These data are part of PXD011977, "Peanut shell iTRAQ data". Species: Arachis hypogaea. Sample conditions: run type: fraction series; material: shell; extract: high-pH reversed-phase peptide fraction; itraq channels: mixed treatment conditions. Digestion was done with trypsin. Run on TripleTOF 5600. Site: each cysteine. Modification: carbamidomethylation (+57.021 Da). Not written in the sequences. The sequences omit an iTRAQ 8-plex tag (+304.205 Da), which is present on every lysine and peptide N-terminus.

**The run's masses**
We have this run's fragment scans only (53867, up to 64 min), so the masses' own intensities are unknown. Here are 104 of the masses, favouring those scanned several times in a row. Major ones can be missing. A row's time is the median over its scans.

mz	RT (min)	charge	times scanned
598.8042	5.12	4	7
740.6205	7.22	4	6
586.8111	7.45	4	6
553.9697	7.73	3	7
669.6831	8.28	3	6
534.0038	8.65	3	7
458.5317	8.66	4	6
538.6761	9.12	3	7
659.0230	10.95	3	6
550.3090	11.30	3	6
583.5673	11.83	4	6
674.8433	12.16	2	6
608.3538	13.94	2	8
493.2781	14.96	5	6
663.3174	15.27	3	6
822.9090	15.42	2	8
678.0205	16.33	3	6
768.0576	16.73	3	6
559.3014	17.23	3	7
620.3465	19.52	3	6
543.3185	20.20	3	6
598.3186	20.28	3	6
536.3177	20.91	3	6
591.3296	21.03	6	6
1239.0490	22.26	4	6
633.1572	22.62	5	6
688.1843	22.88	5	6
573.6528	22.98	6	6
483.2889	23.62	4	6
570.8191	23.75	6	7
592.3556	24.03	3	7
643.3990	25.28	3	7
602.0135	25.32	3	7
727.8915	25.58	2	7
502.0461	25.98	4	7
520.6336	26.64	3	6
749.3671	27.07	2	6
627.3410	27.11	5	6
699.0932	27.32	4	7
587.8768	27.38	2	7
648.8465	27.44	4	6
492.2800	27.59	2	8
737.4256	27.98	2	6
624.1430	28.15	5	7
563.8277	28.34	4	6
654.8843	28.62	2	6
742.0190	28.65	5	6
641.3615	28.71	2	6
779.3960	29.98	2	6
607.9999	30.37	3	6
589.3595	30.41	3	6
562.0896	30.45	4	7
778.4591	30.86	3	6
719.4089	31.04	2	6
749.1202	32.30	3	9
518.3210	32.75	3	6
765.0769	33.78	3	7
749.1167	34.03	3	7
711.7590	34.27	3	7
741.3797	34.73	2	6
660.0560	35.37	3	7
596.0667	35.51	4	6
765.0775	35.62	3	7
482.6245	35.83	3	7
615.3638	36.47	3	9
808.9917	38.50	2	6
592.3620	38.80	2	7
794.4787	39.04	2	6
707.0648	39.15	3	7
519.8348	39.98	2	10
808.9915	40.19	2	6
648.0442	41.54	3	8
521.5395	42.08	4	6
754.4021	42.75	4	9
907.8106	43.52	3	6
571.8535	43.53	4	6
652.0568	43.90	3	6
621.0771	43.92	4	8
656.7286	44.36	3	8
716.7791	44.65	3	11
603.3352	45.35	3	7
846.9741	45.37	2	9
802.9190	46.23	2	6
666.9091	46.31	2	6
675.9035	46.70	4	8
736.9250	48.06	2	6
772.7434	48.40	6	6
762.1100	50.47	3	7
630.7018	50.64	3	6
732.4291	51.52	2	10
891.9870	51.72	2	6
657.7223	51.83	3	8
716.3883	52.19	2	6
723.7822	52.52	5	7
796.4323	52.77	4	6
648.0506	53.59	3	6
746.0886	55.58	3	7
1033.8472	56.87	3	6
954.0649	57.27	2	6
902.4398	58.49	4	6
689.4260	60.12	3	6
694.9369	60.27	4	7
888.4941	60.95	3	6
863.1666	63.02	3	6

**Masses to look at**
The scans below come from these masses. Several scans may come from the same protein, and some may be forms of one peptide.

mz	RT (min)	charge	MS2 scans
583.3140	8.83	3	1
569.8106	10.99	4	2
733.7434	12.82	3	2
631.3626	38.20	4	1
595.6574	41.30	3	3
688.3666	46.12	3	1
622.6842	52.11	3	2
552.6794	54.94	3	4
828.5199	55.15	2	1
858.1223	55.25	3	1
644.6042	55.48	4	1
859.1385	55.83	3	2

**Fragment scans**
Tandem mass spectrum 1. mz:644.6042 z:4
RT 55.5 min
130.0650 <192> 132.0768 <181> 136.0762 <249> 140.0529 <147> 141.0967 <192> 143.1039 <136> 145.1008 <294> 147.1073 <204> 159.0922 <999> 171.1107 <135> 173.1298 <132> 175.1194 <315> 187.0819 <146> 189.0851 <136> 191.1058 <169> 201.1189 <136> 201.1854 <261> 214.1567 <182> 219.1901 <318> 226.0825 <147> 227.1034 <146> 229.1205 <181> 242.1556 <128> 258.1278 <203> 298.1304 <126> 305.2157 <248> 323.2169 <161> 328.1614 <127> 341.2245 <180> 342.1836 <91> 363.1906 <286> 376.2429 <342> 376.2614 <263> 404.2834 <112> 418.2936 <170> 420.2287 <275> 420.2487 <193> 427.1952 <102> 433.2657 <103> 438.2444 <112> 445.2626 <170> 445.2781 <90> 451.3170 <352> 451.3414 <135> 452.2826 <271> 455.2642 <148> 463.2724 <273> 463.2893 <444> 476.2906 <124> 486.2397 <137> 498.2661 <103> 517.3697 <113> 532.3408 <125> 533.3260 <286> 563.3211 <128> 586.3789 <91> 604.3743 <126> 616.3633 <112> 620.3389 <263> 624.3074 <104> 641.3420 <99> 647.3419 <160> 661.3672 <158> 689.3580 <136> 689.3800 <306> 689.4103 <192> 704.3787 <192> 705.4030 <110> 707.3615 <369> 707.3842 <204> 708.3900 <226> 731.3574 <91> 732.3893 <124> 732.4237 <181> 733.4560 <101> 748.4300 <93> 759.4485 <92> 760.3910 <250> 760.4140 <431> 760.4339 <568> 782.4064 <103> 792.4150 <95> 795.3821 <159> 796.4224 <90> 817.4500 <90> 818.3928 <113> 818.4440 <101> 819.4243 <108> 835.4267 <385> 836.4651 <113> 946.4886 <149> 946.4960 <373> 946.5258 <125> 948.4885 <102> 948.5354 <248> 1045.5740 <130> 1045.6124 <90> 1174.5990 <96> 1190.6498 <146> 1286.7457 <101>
Assignment: ASPEAWVQLVNQLQSGSLSTR
Estimated confidence: secure, 99%
Protein: beta-glucosidase (Ahy_B07g088346, A0A444YE88)
Peak assignments: 159.0922 W immonium; 463.2893 b2; 760.4140 b5; 835.4267 y8; 946.4960 b6; 707.3615 y7; 376.2429 b1; 175.1194 y1; 689.3800 b4; 620.3389 y6; 305.2157 intact tag; 732.4237 a5; 455.2642 internal QLVN; 486.2397 internal EAWV; 689.3580 y7-H2O; 1045.5740 b7; 563.3211 y5; 532.3408 a3; 476.2906 y4; 818.3928 y8-NH3; 445.2781 b2-H2O

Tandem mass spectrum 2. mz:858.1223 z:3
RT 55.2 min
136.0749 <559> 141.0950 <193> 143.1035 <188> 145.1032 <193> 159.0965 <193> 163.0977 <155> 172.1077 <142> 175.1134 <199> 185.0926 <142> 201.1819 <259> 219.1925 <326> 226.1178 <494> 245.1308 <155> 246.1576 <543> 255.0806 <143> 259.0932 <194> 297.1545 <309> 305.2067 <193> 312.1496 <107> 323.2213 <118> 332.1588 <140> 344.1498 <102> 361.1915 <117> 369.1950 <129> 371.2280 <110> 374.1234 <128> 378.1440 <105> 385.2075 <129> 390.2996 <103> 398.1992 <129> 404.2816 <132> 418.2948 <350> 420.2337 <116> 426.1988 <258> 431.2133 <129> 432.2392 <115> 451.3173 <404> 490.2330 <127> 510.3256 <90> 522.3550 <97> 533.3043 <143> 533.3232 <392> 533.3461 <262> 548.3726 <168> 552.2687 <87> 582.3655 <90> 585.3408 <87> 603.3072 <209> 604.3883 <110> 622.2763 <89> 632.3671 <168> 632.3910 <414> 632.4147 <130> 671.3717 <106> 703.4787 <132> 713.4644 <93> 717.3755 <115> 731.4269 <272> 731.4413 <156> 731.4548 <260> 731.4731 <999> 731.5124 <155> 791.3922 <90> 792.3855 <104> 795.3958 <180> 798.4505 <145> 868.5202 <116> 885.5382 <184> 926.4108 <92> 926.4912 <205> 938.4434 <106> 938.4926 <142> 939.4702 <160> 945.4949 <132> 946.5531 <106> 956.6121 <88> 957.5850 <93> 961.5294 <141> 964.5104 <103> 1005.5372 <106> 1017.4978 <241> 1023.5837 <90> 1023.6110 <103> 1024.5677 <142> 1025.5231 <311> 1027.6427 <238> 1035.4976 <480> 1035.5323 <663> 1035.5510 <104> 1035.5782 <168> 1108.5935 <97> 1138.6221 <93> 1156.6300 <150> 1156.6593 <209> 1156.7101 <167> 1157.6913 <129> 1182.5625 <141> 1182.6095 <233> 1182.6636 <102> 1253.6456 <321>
Assignment: LDVVPGAAEYAFPFSTLEDAR
Estimated confidence: secure, 99%
Protein: demethylphylloquinone reductase (Ahy_A03g012228, A0A445DSX7)
Peak assignments: 136.0749 Y immonium; 246.1576 y2; 226.1178 internal PGA; 1035.4976 y9; 632.3910 b3; 533.3232 b2; 418.2948 b1; 297.1545 internal PGAA; 731.4548 b4; 426.1988 internal PGAAE; 1017.4978 y9-H2O; 603.3072 y5; 1156.6593 b9; 885.5382 b6; 1182.5625 y10; 332.1588 internal PFS; 431.2133 internal STLE; 490.2330 y4; 604.3883 a3; 938.4434 y8; 390.2996 a1; 344.1498 y3-NH3; 1138.6221 b9-H2O; 791.3922 y7

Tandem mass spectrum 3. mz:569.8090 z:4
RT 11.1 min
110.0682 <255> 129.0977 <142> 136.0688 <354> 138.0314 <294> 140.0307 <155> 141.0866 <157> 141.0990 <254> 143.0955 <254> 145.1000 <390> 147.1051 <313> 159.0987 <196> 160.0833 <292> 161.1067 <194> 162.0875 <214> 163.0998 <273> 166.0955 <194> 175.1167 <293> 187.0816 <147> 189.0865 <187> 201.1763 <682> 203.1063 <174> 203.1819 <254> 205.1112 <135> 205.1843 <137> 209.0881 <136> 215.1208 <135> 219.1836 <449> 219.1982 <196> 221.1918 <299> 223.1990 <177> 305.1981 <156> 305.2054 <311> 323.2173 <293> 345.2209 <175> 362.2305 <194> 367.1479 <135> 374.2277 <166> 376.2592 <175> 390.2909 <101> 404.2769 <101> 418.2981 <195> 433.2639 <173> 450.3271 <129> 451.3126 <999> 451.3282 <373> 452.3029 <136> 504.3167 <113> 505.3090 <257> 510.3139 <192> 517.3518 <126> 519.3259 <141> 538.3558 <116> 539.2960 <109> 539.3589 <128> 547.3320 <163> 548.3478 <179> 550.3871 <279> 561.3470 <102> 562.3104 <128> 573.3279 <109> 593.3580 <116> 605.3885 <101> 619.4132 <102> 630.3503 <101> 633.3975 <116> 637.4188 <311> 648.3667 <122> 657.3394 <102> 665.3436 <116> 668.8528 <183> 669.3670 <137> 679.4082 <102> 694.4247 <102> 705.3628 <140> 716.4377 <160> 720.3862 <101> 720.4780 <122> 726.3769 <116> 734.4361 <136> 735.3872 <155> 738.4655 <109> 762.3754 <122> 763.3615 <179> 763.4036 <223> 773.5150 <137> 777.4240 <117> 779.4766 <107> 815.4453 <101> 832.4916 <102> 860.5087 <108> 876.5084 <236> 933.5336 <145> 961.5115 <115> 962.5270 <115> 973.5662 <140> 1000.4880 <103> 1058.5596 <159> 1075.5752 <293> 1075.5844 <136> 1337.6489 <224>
Assignment: LEREENFNNSTSVK at M+1
Estimated confidence: uncertain, 40%
Other contenders: LEREENFNN[Deamidated]STSVK - outside chance, 35%; LEREENFN[Deamidated]NSTSVK - outside chance, 20%
Protein: aminocyclopropanecarboxylate oxidase (Ahy_A07g033775, A0A445CAG0)
Peak assignments (best match): 451.3126 y1; 637.4188 y3; 1075.5752 b6; 550.3871 y2; 418.2981 b1; 668.8528 b8^2; 547.3320 b2; 1058.5596 b6-NH3; 933.5336 a5; 961.5115 b5; 738.4655 y4; 619.4132 y3-H2O; 832.4916 b4; 815.4453 b4-NH3

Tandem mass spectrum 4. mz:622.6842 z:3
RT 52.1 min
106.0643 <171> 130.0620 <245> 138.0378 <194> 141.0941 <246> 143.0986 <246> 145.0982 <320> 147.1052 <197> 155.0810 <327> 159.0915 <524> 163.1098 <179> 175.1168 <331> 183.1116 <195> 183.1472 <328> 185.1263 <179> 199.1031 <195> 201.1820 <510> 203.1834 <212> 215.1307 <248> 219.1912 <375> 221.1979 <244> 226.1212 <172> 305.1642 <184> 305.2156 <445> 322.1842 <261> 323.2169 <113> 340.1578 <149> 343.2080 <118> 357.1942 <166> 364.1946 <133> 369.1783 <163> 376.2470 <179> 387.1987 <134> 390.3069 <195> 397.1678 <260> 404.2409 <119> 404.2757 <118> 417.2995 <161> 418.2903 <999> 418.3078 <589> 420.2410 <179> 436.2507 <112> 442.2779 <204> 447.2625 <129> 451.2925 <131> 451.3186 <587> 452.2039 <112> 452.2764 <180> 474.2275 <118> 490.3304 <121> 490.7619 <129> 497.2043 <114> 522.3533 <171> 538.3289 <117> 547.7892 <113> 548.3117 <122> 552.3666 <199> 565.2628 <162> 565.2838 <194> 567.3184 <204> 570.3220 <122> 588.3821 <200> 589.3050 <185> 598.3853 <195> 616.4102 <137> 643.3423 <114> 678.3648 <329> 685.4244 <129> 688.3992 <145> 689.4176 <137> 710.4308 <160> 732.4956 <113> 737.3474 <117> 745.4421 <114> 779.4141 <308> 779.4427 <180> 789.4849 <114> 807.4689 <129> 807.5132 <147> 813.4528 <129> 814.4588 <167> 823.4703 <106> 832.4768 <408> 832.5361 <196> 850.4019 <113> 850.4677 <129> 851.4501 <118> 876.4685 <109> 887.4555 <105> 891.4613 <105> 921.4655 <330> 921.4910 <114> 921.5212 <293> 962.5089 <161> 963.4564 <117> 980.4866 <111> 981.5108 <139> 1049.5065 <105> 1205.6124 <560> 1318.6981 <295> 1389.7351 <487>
Assignment: LPTSEIAATINEFR
Estimated confidence: secure, 99%
Protein: a variant or close relative of RCK N-terminal domain-containing protein (Ahy_B02g057238, A0A445ABC6)
Peak assignments: 418.2903 b1; 305.2156 intact tag; 832.4768 b5; 175.1168 y1; 678.3648 y5; 779.4141 y6; 322.1842 y2; 390.3069 a1; 598.3853 b3-H2O; 305.1642 y2-NH3; 226.1212 y3^2; 814.4588 b5-H2O; 565.2628 y4; 616.4102 b3; 685.4244 b4-H2O; 921.4910 y8

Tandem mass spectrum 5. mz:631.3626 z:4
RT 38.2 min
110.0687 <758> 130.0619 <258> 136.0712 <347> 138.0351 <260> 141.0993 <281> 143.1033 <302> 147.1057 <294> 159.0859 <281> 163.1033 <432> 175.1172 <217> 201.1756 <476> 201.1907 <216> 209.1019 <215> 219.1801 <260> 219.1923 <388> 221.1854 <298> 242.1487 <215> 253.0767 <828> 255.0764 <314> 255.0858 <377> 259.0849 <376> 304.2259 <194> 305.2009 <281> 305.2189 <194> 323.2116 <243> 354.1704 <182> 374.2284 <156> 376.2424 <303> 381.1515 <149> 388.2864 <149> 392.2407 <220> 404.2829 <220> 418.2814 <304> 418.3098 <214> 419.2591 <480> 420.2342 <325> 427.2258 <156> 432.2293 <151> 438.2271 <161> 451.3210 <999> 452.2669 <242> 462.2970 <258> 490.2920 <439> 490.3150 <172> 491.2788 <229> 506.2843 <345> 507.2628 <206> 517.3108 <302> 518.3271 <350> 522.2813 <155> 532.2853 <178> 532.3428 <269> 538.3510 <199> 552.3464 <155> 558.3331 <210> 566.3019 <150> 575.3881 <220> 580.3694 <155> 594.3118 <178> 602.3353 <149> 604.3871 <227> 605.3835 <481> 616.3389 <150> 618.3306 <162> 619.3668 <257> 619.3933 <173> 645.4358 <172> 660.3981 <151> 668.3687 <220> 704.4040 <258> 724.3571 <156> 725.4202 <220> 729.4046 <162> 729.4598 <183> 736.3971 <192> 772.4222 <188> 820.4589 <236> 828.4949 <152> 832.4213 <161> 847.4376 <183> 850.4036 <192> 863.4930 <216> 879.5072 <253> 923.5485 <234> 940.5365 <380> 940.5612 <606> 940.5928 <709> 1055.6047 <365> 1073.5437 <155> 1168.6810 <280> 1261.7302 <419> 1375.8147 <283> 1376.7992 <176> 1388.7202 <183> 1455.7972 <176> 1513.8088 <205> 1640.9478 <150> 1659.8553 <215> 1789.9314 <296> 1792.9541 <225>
Assignment: unassigned

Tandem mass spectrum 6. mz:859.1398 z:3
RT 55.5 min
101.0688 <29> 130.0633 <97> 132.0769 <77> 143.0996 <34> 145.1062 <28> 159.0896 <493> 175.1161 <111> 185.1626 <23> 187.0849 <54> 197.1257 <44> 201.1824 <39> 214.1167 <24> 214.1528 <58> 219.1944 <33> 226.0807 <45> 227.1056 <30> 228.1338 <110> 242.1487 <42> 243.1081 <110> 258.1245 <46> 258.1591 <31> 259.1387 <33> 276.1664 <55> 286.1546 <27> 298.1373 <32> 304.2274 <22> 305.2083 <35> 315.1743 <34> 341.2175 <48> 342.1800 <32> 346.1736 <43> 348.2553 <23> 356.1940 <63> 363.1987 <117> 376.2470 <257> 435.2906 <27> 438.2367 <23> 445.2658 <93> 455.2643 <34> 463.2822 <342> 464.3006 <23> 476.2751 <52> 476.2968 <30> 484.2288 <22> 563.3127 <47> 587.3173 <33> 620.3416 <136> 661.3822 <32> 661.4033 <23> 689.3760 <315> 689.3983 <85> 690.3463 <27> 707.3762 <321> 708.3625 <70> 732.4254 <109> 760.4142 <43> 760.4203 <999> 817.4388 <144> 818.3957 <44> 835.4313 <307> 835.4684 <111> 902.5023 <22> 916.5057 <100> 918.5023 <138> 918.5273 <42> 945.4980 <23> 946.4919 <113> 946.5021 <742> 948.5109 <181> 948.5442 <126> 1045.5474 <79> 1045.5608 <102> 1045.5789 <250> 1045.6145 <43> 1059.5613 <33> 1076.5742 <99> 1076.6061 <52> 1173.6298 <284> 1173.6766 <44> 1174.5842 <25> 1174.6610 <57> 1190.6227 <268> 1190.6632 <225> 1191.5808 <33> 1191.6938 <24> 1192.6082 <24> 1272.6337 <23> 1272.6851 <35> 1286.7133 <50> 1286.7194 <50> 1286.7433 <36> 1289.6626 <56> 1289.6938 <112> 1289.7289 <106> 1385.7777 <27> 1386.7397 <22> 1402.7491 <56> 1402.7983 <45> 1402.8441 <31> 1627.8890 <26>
The same neutral mass as scan 1, at another charge and at about the same time. The peaks in common include scan 1's b5, b6, b7, y1, y5, y6, y7 and y8.
Assignment: ASPEAWVQLVNQLQSGSLSTR
Estimated confidence: secure, 99%
Protein: beta-glucosidase (Ahy_B07g088346, A0A444YE88)
Peak assignments: 159.0896 W immonium; 463.2822 b2; 707.3762 y7; 689.3760 b4; 835.4313 y8; 1173.6298 b8; 1190.6227 y11; 376.2470 b1; 948.5109 y9; 918.5023 a6; 620.3416 y6; 363.1987 y3; 946.4919 b6; 1289.6938 y12; 175.1161 y1; 228.1338 internal VQ; 243.1081 internal NQ; 1045.5608 b7; 1076.5742 y10; 445.2658 b2-H2O; 356.1940 internal NQL; 214.1528 internal QL-CO; 1402.7491 y13; 276.1664 y2; 476.2751 y4; 1286.7133 b9; 341.2175 internal VQL; 563.3127 y5; 258.1245 internal AW; 818.3957 y8-NH3; 346.1736 y3-NH3; 760.4142 b5; 242.1487 internal QL; 455.2643 internal QLVN; 1059.5613 y10-NH3; 259.1387 y2-NH3; 298.1373 internal PEA; 342.1800 internal VNQ; 661.3822 a4; 258.1591 y2-H2O; 1385.7777 b10; 286.1546 internal WV; 435.2906 a2; 690.3463 y7-NH3; 1627.8890 b12; 214.1167 internal VN; 348.2553 a1; 1272.6337 y12-NH3

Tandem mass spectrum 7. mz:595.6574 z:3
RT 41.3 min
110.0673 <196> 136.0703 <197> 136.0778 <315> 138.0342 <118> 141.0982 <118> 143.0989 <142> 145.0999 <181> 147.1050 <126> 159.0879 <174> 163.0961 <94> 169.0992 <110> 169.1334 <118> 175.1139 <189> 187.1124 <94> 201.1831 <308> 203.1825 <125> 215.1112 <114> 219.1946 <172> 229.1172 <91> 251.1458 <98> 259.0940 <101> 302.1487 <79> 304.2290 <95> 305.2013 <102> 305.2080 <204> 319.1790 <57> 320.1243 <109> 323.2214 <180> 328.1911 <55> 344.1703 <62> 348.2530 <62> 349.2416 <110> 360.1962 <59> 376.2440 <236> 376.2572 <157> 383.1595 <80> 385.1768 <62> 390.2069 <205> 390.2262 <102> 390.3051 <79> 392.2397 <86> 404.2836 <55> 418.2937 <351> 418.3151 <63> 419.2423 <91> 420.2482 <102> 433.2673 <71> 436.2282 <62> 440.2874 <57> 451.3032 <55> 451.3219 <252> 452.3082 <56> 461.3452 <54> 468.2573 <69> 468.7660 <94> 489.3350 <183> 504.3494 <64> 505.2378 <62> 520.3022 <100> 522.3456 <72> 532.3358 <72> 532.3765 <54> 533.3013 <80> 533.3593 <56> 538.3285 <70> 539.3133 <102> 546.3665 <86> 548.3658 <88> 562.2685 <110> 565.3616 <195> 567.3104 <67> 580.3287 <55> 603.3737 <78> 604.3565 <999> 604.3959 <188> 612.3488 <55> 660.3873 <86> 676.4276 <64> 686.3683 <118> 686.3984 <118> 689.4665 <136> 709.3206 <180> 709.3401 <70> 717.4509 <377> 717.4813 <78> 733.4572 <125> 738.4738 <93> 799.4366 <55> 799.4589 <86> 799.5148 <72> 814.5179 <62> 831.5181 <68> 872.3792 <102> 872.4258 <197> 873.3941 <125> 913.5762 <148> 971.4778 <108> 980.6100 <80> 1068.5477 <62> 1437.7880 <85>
Assignment: ALDLPVYFGDAGSR
Estimated confidence: secure, 99%
Protein: RCK N-terminal domain-containing protein (Ahy_B02g057238, A0A445ABC6)
Peak assignments: 604.3565 b3; 717.4509 b4; 136.0778 Y immonium; 376.2440 b1; 390.2069 y4; 489.3350 b2; 709.3206 y7; 913.5762 b6; 562.2685 y6; 320.1243 internal FGD; 872.3792 y8; 302.1487 y3-NH3; 348.2530 a1; 505.2378 y5; 461.3452 a2

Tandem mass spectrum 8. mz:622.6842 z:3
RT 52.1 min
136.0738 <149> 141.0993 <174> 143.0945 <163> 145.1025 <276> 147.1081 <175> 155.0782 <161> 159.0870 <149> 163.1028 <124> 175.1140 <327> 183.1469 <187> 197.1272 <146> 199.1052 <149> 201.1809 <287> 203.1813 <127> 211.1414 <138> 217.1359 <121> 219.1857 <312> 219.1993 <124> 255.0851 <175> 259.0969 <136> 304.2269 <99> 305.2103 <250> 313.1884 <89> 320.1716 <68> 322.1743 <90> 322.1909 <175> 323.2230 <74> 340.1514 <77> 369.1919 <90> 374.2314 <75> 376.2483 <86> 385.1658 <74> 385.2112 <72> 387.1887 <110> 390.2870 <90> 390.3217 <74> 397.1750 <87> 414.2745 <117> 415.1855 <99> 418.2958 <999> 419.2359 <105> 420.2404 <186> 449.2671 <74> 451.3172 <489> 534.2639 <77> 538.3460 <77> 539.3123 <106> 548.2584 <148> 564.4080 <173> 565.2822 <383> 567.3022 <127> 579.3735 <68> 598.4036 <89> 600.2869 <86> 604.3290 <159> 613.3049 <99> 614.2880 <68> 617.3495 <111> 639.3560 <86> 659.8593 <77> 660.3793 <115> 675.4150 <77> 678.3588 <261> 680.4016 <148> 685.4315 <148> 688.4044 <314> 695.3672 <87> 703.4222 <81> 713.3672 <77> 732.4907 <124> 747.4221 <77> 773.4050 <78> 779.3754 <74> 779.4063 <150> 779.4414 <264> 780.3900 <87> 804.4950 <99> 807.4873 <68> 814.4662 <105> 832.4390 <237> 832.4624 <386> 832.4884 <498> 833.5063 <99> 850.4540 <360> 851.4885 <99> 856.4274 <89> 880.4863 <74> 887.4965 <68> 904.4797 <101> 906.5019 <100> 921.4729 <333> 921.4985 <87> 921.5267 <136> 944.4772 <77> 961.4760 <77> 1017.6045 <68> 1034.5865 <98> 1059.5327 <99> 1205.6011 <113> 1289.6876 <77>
The same precursor as scan 4 and at about the same time. Recurring here: that scan's b1, b5, y2, y5, y6 and y8.
Assignment: LPTSEIAATINEFR
Estimated confidence: secure, 99%
Protein: a variant or close relative of RCK N-terminal domain-containing protein (Ahy_B02g057238, A0A445ABC6)
Peak assignments: 418.2958 b1; 832.4624 b5; 565.2822 y4; 850.4540 y7; 921.4729 y8; 678.3588 y5; 832.4390 y7-H2O; 322.1909 y2; 779.4063 y6; 685.4315 b4-H2O; 814.4662 b5-H2O; 415.1855 internal PTSE; 703.4222 b4; 385.2112 internal EIAA

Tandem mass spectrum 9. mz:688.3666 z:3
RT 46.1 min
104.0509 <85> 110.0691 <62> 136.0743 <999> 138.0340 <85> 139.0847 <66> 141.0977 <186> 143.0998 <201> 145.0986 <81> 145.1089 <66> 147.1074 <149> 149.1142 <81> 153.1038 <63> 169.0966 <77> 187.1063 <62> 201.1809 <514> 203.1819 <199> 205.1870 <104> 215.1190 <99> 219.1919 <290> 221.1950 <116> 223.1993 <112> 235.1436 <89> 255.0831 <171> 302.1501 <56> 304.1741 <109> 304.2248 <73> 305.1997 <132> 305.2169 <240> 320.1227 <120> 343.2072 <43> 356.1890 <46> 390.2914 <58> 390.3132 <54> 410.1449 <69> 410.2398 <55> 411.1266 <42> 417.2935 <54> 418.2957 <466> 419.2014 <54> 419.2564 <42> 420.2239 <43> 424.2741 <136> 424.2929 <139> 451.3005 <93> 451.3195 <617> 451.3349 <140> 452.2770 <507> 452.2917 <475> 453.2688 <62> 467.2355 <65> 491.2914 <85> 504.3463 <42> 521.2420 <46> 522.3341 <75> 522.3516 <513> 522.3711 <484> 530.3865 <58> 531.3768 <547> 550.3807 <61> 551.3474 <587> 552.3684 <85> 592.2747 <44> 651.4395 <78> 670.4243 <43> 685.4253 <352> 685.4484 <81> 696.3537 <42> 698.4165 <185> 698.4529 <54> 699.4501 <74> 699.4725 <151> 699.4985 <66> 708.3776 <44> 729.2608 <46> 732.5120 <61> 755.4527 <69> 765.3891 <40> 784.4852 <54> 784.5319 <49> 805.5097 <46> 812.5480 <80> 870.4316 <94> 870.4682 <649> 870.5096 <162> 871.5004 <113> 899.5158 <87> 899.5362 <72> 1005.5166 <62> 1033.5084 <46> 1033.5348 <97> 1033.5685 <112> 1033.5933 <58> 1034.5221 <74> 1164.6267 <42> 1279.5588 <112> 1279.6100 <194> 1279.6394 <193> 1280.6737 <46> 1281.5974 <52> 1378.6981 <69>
Assignment: FVFGDYMDVYAK
Estimated confidence: secure, 99%
Protein: aminocyclopropanecarboxylate oxidase (Ahy_A07g033775, A0A445CAG0)
Peak assignments: 136.0743 Y immonium; 870.4682 b5; 451.3195 y1; 551.3474 b2; 522.3516 y2; 452.2770 b1; 685.4253 y3; 1279.6100 b8; 698.4165 b3; 424.2929 a1; 320.1227 internal FGD; 1033.5348 b6; 899.5158 y5; 104.0509 M immonium; 755.4527 b4; 784.4852 y4; 343.2072 y3^2; 670.4243 a3; 504.3463 y2-H2O

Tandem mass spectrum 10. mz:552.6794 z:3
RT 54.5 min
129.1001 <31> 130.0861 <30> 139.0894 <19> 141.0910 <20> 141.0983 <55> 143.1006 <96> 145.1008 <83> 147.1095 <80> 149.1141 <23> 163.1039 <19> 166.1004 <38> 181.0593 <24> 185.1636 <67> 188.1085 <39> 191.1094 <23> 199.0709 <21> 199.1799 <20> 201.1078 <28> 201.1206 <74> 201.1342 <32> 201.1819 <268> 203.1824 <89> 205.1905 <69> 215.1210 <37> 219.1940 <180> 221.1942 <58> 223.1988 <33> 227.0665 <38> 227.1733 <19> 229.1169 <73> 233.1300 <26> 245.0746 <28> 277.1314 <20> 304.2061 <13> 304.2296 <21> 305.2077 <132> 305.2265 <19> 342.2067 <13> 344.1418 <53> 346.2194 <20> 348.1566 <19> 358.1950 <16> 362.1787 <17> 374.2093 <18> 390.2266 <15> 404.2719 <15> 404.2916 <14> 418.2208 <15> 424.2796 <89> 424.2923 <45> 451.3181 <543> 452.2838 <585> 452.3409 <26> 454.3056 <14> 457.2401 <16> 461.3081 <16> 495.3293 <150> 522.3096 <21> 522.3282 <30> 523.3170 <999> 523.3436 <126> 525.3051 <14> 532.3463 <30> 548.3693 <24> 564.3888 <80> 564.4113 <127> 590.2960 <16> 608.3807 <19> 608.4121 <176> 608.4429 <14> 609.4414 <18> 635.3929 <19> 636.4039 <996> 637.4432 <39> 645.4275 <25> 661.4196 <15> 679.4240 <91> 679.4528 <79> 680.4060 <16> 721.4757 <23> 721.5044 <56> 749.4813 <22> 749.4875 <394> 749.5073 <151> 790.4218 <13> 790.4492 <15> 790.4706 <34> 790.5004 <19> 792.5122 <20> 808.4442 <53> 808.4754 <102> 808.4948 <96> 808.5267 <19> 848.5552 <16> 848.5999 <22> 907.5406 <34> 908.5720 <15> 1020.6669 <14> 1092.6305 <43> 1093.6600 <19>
Assignment: FALLVEDLK
Estimated confidence: secure, 99%
Protein: Glutaredoxin-dependent peroxiredoxin (Ahy_B05g074802, Q06H32)
Peak assignments: 523.3170 b2; 636.4039 b3; 452.2838 b1; 451.3181 y1; 749.4875 b4; 608.4121 a3; 495.3293 a2; 564.4113 y2; 808.4754 y4; 679.4240 y3; 229.1169 internal VE; 424.2923 a1; 1092.6305 b7; 790.4706 y4-H2O; 907.5406 y5; 848.5552 b5; 661.4196 y3-H2O

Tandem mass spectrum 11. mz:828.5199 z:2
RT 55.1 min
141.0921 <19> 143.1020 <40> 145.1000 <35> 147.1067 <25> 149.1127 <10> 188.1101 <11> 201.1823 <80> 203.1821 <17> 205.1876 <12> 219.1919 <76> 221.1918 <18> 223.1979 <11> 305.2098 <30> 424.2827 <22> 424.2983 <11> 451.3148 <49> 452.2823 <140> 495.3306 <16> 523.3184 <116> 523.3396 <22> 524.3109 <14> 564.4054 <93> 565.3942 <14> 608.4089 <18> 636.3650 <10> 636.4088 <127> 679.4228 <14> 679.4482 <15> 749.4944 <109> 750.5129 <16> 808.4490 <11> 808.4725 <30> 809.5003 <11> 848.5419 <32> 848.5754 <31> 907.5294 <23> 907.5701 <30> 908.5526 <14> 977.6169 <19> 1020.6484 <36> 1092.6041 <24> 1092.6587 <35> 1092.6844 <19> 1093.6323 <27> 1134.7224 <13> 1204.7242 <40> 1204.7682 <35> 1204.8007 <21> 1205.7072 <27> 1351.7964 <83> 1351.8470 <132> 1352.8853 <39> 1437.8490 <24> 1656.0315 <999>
Same neutral mass as scan 10, at another charge. Shared peaks include that scan's b3, b4, b5, y1, y2, y3, y4 and y5.
Assignment: FALLVEDLK
Estimated confidence: secure, 99%
Protein: Glutaredoxin-dependent peroxiredoxin (Ahy_B05g074802, Q06H32)
Peak assignments: 452.2823 b1; 636.4088 b3; 523.3184 b2; 749.4944 b4; 564.4054 y2; 451.3148 y1; 1204.7242 y8; 848.5419 b5; 808.4725 y4; 305.2098 intact tag; 1205.7072 b8; 1092.6041 b7; 907.5294 y5; 424.2827 a1; 608.4089 a3; 495.3306 a2; 679.4228 y3

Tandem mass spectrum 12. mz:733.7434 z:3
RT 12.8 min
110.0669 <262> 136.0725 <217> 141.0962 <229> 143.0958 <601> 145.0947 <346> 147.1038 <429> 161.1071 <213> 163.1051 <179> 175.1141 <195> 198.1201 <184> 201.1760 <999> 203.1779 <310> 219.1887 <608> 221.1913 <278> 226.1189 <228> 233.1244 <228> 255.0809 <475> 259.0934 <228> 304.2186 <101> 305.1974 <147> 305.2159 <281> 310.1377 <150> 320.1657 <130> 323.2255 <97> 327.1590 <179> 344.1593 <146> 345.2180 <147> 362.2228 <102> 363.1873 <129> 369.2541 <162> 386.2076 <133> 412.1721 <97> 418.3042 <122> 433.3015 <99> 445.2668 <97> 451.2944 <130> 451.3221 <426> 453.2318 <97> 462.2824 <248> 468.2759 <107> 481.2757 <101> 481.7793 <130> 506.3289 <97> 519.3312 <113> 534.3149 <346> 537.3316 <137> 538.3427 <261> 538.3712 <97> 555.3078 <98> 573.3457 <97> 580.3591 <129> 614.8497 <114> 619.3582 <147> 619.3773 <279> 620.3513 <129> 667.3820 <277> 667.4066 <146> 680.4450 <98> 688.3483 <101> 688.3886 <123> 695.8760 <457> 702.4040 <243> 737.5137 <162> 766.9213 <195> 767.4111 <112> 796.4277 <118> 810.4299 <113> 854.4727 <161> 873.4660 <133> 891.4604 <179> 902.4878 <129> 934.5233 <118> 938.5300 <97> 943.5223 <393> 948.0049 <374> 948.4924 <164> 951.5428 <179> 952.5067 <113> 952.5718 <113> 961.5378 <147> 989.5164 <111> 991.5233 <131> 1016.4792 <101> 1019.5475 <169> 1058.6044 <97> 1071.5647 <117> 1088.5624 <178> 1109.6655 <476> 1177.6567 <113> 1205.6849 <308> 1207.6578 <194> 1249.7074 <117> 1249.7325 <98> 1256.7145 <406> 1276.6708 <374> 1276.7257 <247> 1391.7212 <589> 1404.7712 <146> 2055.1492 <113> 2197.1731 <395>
Assignment: KGEGEFFESEK
Estimated confidence: probable, 90%
Protein: 60S ribosomal protein L6 (Ahy_B06g084108, A0A444YQZ9)
Peak assignments: 451.3221 y1; 1256.7145 b6; 943.5223 y5; 667.3820 y3; 702.4040 b7^2; 766.9213 b8^2; 369.2541 b1^2; 737.5137 b1; 620.3513 b6-NH3^2; 580.3591 y2; 796.4277 y4; 810.4299 b9^2

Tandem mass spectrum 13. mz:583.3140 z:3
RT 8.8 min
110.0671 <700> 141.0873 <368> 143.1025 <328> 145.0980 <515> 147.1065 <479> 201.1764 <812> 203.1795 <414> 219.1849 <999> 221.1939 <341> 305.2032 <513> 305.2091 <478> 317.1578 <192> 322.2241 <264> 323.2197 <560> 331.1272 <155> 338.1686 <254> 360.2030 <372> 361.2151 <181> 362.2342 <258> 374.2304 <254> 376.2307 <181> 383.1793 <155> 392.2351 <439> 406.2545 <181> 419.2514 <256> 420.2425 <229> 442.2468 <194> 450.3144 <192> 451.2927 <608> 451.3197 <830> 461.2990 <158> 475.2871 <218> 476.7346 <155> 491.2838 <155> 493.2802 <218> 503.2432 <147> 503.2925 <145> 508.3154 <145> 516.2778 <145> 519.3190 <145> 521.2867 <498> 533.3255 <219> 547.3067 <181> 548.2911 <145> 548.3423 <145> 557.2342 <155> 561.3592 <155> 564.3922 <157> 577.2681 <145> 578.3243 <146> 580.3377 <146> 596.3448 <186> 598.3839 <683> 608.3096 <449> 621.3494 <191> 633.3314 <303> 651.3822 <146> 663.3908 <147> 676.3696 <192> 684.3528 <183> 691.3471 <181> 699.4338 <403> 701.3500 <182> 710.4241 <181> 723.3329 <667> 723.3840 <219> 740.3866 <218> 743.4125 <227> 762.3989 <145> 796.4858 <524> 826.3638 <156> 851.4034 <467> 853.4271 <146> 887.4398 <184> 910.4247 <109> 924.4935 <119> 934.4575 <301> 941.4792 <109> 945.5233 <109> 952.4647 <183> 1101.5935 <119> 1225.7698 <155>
Assignment: SESDQTPTFK
Estimated confidence: secure, 99%
Protein: Serine aminopeptidase S33 domain-containing protein (Ahy_B06g081144, A0A444YK88)
Peak assignments: 451.3197 y1; 598.3839 y2; 723.3329 b4; 796.4858 y4; 521.2867 b2; 851.4034 b5; 608.3096 b3; 699.4338 y3; 934.4575 b6-H2O; 952.4647 b6; 331.1272 internal SDQ

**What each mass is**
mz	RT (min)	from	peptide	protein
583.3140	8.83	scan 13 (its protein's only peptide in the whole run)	SESDQTPTFK	Serine aminopeptidase S33 domain-containing protein (A0A444YK88) (rests on one peptide)
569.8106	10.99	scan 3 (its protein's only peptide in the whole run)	LEREENFNNSTSVK at M+1 (uncertain)	aminocyclopropanecarboxylate oxidase (A0A445CAG0) (rests on one peptide)
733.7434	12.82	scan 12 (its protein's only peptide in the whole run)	KGEGEFFESEK	60S ribosomal protein L6 (A0A444YQZ9) (rests on one peptide)
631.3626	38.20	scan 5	no label	-
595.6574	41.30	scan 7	ALDLPVYFGDAGSR	RCK N-terminal domain-containing protein (A0A445ABC6)
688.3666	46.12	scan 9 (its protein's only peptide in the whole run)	FVFGDYMDVYAK	aminocyclopropanecarboxylate oxidase (A0A445CAG0) (rests on one peptide)
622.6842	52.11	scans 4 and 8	LPTSEIAATINEFR	a variant or close relative of RCK N-terminal domain-containing protein (A0A445ABC6)
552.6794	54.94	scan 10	FALLVEDLK	Glutaredoxin-dependent peroxiredoxin (Q06H32)
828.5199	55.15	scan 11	FALLVEDLK	Glutaredoxin-dependent peroxiredoxin (Q06H32)
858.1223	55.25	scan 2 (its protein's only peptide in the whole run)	LDVVPGAAEYAFPFSTLEDAR	demethylphylloquinone reductase (A0A445DSX7) (rests on one peptide)
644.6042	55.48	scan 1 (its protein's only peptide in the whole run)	ASPEAWVQLVNQLQSGSLSTR	beta-glucosidase (A0A444YE88) (rests on one peptide)
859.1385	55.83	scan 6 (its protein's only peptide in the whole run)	ASPEAWVQLVNQLQSGSLSTR	beta-glucosidase (A0A444YE88) (rests on one peptide)

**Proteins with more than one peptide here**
- Scans 3 and 9: 2 peptides of aminocyclopropanecarboxylate oxidase (Ahy_A07g033775, A0A445CAG0). These scans cover residues 58-71 and 282-293 of its 310 residues.
- Scans 4, 7 and 8: 2 peptides of RCK N-terminal domain-containing protein (Ahy_B02g057238, A0A445ABC6) or of its close relatives.